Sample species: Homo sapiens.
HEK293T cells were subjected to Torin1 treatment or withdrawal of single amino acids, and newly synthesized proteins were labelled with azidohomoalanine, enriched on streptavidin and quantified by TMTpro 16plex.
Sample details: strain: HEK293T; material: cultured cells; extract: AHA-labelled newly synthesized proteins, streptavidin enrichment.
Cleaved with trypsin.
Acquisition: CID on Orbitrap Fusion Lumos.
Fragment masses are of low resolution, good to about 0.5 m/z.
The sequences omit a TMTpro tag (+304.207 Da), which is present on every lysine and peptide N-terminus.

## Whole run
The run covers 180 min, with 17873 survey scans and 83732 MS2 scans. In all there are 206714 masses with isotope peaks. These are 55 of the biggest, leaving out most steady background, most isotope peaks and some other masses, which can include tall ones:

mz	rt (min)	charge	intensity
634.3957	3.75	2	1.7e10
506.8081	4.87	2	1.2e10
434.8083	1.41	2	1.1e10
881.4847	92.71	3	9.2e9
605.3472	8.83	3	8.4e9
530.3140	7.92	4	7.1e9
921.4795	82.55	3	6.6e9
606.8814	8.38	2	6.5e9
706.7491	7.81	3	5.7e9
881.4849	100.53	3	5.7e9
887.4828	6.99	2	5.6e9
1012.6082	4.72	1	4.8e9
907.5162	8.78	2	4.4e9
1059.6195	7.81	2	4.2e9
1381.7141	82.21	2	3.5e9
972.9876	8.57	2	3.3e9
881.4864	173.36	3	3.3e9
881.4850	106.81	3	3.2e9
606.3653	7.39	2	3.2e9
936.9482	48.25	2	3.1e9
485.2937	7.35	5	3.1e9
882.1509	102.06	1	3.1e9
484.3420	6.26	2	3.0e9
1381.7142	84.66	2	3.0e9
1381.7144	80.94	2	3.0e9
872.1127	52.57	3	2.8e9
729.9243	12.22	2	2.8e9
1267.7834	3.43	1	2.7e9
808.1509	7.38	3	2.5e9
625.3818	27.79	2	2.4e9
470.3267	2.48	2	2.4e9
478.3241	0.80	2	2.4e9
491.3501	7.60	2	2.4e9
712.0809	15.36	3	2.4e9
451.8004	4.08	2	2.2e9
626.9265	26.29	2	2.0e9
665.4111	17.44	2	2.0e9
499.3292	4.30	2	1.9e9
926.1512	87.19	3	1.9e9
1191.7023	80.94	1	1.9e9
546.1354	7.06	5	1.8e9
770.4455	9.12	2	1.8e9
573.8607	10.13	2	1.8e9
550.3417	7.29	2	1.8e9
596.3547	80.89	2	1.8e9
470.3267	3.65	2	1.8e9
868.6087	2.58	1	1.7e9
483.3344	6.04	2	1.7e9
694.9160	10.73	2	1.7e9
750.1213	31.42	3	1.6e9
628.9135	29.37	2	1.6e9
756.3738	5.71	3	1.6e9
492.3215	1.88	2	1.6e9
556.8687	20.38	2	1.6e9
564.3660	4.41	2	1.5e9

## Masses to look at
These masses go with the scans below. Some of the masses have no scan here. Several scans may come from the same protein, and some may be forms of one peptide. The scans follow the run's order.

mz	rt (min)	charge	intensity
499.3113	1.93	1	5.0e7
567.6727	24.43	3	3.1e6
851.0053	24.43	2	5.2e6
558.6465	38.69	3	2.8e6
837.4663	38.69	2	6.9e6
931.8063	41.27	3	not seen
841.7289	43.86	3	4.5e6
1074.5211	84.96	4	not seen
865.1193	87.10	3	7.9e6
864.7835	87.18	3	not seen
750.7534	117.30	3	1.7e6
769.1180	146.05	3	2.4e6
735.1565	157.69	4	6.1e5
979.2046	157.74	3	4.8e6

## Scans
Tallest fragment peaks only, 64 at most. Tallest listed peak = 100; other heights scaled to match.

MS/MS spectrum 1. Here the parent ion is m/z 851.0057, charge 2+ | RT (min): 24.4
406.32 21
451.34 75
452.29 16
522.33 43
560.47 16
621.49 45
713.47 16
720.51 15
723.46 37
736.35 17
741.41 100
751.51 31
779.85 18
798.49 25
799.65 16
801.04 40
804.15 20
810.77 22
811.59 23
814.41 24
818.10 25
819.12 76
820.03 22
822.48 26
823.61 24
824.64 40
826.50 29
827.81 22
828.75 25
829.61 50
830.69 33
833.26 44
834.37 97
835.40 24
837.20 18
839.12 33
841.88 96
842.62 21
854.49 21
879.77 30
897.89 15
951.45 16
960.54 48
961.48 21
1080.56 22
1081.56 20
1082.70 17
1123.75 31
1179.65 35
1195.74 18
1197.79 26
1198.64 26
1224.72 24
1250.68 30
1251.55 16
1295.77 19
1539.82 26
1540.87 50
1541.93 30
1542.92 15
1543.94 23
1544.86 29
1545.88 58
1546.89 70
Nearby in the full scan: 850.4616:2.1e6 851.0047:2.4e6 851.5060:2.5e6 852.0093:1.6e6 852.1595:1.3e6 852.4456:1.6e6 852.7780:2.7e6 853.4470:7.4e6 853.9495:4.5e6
Shortlist:
#1 TATYLPEVAK (99%)
Protein: Nuclear protein AMMECR1 (AMMECR1, Q9Y4X0) (or a close relative)
Peak identities:
451.34,y1
522.33,y2
621.49,y3
960.54,y6
1123.75,y7
1224.72,y8
1295.77,y9
406.32,b1
741.41,b4
854.49,b5
951.45,b6
1080.56,b7
1179.65,b8
1250.68,b9
560.47,b3-H2O
723.46,b4-H2O
713.47,a4
826.50,a5
841.88,precursor-H2O^2+
452.29,y1 isotope
961.48,y6 isotope
1251.55,b9 isotope

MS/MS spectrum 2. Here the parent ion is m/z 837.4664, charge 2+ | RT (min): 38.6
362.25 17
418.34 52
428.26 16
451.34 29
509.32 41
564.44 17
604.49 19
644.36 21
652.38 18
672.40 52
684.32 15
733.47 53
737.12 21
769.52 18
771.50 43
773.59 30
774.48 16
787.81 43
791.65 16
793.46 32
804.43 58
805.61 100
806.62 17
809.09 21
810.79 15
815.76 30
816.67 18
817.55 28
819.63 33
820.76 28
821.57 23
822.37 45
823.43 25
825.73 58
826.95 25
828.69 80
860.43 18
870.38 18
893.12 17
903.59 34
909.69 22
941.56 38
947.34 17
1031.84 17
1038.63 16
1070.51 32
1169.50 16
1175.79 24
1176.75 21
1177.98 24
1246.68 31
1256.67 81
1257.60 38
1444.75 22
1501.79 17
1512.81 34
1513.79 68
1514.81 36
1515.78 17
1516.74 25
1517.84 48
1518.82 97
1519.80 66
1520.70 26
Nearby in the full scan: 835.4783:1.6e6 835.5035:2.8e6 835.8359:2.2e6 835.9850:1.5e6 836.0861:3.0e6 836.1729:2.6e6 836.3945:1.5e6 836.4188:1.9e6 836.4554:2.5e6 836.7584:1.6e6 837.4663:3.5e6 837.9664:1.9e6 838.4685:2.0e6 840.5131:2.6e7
Shortlist:
#1 LWEAVSGAQPVGR (99%)
Protein: Zinc finger protein 346 (ZNF346, Q9UL40)
Peak identities:
428.26,y4
684.32,y7
771.50,y8
870.38,y9
941.56,y10
1070.51,y11
1256.67,y12
418.34,b1
604.49,b2
733.47,b3
804.43,b4
903.59,b5
1246.68,b9
828.69,precursor-H2O^2+
1257.60,y12 isotope

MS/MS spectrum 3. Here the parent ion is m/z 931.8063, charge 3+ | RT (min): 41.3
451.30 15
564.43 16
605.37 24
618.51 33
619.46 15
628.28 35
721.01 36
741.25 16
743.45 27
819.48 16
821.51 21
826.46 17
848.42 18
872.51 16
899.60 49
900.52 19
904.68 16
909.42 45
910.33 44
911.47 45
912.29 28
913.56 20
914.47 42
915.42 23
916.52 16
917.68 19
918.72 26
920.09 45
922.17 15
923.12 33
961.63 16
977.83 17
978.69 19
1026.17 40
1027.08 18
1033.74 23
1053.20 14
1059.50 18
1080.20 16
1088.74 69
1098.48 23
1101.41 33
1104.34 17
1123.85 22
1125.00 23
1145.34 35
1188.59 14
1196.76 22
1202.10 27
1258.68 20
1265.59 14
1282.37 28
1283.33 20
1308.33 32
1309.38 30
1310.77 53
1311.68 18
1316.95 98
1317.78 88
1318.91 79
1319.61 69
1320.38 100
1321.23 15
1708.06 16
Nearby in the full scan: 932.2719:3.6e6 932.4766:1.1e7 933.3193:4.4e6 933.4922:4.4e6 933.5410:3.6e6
Shortlist:
#1 SLLPNYTMEGERPEEGVAGGLNR (90%)
Protein: Ribosome quality control complex subunit TCF25 (TCF25, Q9BQ70)
Peak identities:
743.45,y8
872.51,y9
1098.48,y11
628.28,y12^2+
721.01,y14^2+
1088.74,y20^2+
1145.34,y21^2+
618.51,b3
848.42,b12^2+
961.63,b14^2+
1026.17,b15^2+
1104.34,b17^2+
1196.76,b20^2+
619.46,b3 isotope

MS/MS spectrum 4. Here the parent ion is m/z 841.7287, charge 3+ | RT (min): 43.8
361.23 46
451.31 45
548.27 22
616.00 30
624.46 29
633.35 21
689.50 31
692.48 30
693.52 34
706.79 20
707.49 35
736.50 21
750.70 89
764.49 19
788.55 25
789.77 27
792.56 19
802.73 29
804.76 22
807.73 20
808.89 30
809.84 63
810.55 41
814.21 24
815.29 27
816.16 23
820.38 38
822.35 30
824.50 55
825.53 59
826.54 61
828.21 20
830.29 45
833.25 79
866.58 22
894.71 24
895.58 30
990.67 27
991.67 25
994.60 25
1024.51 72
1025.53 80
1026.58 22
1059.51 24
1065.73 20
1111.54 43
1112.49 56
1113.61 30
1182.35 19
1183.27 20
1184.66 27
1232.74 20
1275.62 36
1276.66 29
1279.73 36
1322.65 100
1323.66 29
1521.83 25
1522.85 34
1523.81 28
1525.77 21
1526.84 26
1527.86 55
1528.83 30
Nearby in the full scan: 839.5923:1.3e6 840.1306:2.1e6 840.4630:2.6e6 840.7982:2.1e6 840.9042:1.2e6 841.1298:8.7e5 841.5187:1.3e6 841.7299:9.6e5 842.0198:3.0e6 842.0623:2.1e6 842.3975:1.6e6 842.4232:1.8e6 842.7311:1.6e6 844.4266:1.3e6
Shortlist:
#1 YELDTWYHSPYPEEYAR (90%)
Protein: Histone acetyltransferase KAT7 (KAT7, O95251)
Peak identities:
764.49,y6
1024.51,y8
1111.54,y9
825.53,b4
1112.49,b6
1275.62,b7
750.70,b9^2+
692.48,b3-H2O
706.79,b8^2+ or y11^2+
1113.61,b6 isotope
1276.66,b7 isotope

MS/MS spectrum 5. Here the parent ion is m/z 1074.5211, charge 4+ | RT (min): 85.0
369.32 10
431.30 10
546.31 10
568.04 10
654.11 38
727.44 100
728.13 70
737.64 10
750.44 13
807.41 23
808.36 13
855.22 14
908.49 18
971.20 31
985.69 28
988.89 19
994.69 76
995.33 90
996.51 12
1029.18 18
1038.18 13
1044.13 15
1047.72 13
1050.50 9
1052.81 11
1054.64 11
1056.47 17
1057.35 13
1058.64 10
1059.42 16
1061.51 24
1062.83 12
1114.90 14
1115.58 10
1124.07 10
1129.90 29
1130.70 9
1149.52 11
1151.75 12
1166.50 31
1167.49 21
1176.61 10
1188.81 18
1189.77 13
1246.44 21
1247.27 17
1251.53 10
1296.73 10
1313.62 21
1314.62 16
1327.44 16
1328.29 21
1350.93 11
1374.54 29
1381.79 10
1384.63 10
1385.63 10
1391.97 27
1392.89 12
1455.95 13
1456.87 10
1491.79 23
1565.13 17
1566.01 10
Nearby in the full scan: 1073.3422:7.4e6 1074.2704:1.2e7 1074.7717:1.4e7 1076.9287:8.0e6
Shortlist:
#1 KPGAGDTAFPGTGGFSATFDYQQAFGNSTGGFDGQAR isolated at M+1 (35%)
#2 KPGAGDTAFPGTGGFSATFDYQ(deam)QAFGNSTGGFDGQAR (15%)
#3 KPGAGDTAFPGTGGFSATFDYQQ(deam)AFGNSTGGFDGQAR (15%)
#4 KPGAGDTAFPGTGGFSATFDYQQAFGN(deam)STGGFDGQAR (10%)
Protein: RNA-binding protein 14 (RBM14, Q96PK6), if the peptide is right
Peak identities for the first candidate:
431.30,y4
546.31,y5
750.44,y7
807.41,y8
908.49,y9
995.33,y10
1166.50,y12
1313.62,y13
1384.63,y14
737.64,b1
369.32,b1^2+
568.04,b6^2+
654.11,b8^2+
727.44,b9^2+
855.22,b12^2+
985.69,b15^2+
1029.18,b16^2+
1115.58,b18^2+
1188.81,b19^2+
1246.44,b20^2+
1391.97,b22^2+
1455.95,b23^2+
1565.13,b25^2+
1149.52,y12-NH3
808.36,y8 isotope
996.51,y10 isotope
1167.49,y12 isotope
1314.62,y13 isotope
1385.63,y14 isotope

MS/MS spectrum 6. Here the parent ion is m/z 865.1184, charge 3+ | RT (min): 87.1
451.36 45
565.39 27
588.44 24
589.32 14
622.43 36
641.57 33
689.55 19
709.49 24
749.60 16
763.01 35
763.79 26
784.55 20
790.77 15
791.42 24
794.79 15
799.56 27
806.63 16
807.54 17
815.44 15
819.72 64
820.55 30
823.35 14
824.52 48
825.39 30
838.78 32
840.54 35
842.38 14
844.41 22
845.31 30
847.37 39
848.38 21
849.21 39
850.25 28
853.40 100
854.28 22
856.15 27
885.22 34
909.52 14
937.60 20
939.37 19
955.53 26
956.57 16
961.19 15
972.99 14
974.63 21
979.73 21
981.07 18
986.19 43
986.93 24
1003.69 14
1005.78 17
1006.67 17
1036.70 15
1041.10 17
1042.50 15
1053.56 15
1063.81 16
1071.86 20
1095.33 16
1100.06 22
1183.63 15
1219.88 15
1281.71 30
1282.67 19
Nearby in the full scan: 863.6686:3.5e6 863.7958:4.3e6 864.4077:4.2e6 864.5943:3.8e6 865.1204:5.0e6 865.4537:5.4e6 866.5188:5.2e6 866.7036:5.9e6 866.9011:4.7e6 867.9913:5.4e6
Shortlist:
#1 LAVTSYNDIQDLMDSGNK isolated at M+1 (80%)
#2 LAVTSYNDIQ(deam)DLMDSGNK (5%)
A deamidated peptide is hard to tell from a heavier isotope of the unmodified one.
Protein: Kinesin-like protein KIF1A (KIF1A, Q12756)
Peak identities for the first candidate:
451.36,y1
565.39,y2
622.43,y3
709.49,y4
824.52,y5
955.53,y6
1183.63,y8
588.44,b3
689.55,b4
1053.56,b7
1281.71,b9
641.57,b9^2+
763.01,b11^2+
819.72,b12^2+
885.22,b13^2+
986.19,b15^2+
825.39,y5 isotope
956.57,y6 isotope
1282.67,b9 isotope

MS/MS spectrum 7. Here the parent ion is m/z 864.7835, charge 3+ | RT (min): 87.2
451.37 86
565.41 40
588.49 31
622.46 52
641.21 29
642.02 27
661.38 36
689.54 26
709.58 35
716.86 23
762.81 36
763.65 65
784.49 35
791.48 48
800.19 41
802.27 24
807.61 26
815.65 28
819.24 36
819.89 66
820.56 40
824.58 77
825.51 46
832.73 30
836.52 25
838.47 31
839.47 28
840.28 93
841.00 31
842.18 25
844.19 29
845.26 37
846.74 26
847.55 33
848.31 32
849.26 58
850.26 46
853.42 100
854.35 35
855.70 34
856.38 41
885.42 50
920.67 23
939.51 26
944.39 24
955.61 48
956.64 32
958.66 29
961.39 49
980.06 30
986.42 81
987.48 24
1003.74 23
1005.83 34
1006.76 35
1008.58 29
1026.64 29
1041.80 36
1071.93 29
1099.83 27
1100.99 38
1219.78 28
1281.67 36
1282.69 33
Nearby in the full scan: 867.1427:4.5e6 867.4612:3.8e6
Shortlist:
#1 LAVTSYNDIQDLMDSGNK (99%)
Protein: Kinesin-like protein KIF1A (KIF1A, Q12756)
Peak identities:
451.37,y1
565.41,y2
622.46,y3
709.58,y4
824.58,y5
955.61,y6
588.49,b3
689.54,b4
939.51,b6
1281.67,b9
762.81,b11^2+
1071.93,b17^2+
825.51,y5 isotope
956.64,y6 isotope
1282.69,b9 isotope

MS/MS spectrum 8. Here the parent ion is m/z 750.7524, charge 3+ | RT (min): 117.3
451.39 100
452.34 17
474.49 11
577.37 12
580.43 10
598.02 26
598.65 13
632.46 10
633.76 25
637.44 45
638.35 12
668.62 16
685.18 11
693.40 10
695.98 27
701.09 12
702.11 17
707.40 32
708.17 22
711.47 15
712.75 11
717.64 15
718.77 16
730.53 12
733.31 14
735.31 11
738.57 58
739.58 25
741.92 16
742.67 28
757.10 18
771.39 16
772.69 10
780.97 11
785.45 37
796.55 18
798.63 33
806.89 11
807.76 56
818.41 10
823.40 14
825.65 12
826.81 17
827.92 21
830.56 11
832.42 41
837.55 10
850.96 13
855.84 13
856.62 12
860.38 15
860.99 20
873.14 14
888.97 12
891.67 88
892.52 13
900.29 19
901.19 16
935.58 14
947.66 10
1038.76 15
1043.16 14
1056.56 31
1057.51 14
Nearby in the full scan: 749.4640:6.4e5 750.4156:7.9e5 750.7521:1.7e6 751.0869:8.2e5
Shortlist:
#1 FTNEPYPLFVTWK (99%)
Protein: Nuclear protein AMMECR1 (AMMECR1, Q9Y4X0)
Peak identities:
451.39,y1
637.44,y2
738.57,y3
837.55,y4
598.02,y7^2+
900.29,y12^2+
796.55,b4
1056.56,b6
577.37,b7^2+
707.40,b9^2+
757.10,b10^2+
807.76,b11^2+
798.63,b11-H2O^2+
638.35,y2 isotope
739.58,y3 isotope
1057.51,b6 isotope

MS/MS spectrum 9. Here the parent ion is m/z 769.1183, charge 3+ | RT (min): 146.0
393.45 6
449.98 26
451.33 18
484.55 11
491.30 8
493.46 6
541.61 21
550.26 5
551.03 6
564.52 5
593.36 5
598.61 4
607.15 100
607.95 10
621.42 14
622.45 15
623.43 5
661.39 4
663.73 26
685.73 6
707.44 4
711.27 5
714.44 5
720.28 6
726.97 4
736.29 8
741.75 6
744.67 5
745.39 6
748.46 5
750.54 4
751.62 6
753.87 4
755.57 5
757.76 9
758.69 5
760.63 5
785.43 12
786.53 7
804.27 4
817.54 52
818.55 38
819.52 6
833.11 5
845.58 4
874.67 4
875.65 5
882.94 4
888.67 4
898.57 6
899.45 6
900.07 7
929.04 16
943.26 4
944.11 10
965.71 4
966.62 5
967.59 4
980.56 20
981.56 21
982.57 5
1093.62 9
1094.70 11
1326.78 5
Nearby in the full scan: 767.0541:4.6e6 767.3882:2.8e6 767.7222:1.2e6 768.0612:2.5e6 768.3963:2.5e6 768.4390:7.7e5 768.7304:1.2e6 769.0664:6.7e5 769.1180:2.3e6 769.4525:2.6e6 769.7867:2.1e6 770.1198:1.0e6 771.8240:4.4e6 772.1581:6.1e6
Shortlist:
#1 AFVYLSNLLYPVPLVHR (99%)
Protein: Kinesin-like protein KIF1A (KIF1A, Q12756)
Peak identities:
621.42,y5
817.54,y7
980.56,y8
1093.62,y9
965.71,y16^2+
622.45,b3
785.43,b4
898.57,b5
449.98,b5^2+
607.15,b8^2+
663.73,b9^2+
623.43,b3 isotope
786.53,b4 isotope

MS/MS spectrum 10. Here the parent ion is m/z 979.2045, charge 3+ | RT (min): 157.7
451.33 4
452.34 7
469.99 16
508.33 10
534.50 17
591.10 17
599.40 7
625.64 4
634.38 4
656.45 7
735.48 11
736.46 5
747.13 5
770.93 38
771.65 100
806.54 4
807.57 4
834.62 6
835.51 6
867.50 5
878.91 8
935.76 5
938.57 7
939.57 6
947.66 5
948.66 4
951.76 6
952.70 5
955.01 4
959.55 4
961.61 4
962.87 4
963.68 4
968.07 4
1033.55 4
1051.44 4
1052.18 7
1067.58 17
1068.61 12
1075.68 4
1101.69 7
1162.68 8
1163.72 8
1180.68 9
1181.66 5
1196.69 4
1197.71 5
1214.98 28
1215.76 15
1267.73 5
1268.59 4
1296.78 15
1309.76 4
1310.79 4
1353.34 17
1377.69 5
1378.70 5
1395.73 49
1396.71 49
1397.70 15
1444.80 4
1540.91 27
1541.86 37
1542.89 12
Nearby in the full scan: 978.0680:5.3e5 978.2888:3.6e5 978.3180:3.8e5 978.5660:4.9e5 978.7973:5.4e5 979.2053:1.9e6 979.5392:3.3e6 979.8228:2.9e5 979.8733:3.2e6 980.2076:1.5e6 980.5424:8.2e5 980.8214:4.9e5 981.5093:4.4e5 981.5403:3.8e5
Shortlist:
#1 FFGPNAEISQPPALSQLVNLYLGR (99%)
Protein: Ribosome quality control complex subunit TCF25 (TCF25, Q9BQ70)
Peak identities:
508.33,y4
735.48,y6
834.62,y7
947.66,y8
1075.68,y9
1162.68,y10
1540.91,y14
770.93,y14^2+
452.34,b1
599.40,b2
656.45,b3
867.50,b5
938.57,b6
469.99,b6^2+
1067.58,b7
534.50,b7^2+
1180.68,b8
591.10,b8^2+
1267.73,b9
1395.73,b10
1214.98,b20^2+
1377.69,b10-H2O
1378.70,b10-NH3
736.46,y6 isotope
1068.61,b7 isotope
1181.66,b8 isotope
1268.59,b9 isotope
1396.71,b10 isotope

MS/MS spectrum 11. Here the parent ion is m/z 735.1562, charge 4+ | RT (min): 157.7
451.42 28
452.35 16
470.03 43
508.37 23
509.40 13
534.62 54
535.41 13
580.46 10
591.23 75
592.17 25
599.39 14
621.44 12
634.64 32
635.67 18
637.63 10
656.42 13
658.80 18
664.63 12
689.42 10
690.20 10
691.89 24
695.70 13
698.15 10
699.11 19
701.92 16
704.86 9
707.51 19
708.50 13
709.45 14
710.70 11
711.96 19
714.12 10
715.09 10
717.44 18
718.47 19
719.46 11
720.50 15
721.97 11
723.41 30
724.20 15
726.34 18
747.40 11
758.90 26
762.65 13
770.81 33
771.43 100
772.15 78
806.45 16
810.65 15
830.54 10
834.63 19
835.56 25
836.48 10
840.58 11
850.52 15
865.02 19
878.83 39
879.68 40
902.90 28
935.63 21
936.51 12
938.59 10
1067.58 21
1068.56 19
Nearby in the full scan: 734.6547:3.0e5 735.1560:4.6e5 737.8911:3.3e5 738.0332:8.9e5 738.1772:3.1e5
Shortlist:
#1 FFGPNAEISQPPALSQLVNLYLGR isolated at M+2 (45%)
#2 FFGPNAEISQPPALSQLVN(deam)LYLGR isolated at M+1 (25%)
#3 FFGPN(deam)AEISQPPALSQLVNLYLGR isolated at M+1 (5%)
#4 FFGPNAEISQPPALSQ(deam)LVNLYLGR isolated at M+1 (5%)
A deamidated peptide is hard to tell from a heavier isotope of the unmodified one.
Protein: Ribosome quality control complex subunit TCF25 (TCF25, Q9BQ70)
Peak identities for the first candidate:
508.37,y4
621.44,y5
834.63,y7
771.43,y14^2+
878.83,y16^2+
599.39,b2
656.42,b3
938.59,b6
470.03,b6^2+
1067.58,b7
634.64,b9^2+
850.52,b5-NH3

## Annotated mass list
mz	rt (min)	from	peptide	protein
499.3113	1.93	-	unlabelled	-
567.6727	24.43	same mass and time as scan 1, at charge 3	TATYLPEVAK	AMMECR1 (or a close relative)
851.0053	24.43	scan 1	TATYLPEVAK	AMMECR1 (or a close relative)
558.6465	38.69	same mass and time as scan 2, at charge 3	LWEAVSGAQPVGR	ZNF346
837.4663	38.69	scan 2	LWEAVSGAQPVGR	ZNF346
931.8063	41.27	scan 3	SLLPNYTMEGERPEEGVAGGLNR	TCF25
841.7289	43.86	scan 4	YELDTWYHSPYPEEYAR	KAT7
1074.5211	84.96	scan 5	KPGAGDTAFPGTGGFSATFDYQQAFGNSTGGFDGQAR isolated at M+1 (only a guess)	RBM14, if the peptide is right
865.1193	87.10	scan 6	LAVTSYNDIQDLMDSGNK isolated at M+1 (uncertain)	KIF1A
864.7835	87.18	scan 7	LAVTSYNDIQDLMDSGNK	KIF1A
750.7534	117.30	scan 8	FTNEPYPLFVTWK	AMMECR1
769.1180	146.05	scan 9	AFVYLSNLLYPVPLVHR	KIF1A
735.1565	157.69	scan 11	FFGPNAEISQPPALSQLVNLYLGR isolated at M+2 (uncertain)	TCF25
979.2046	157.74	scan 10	FFGPNAEISQPPALSQLVNLYLGR	TCF25

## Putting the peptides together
- Scans 1 and 8: 2 peptides of Nuclear protein AMMECR1 (AMMECR1, Q9Y4X0). These scans cover residues 153-165 and 252-261 of its 333 residues. 1 of the peptides could also come from a close relative.
- Scans 3, 10 and 11: 2 peptides of Ribosome quality control complex subunit TCF25 (TCF25, Q9BQ70). These scans cover residues 482-505 and 616-638 of its 676 residues.
- Scans 6, 7 and 9: 2 peptides of Kinesin-like protein KIF1A (KIF1A, Q12756). These scans cover residues 184-201 and 853-869 of its 1690 residues.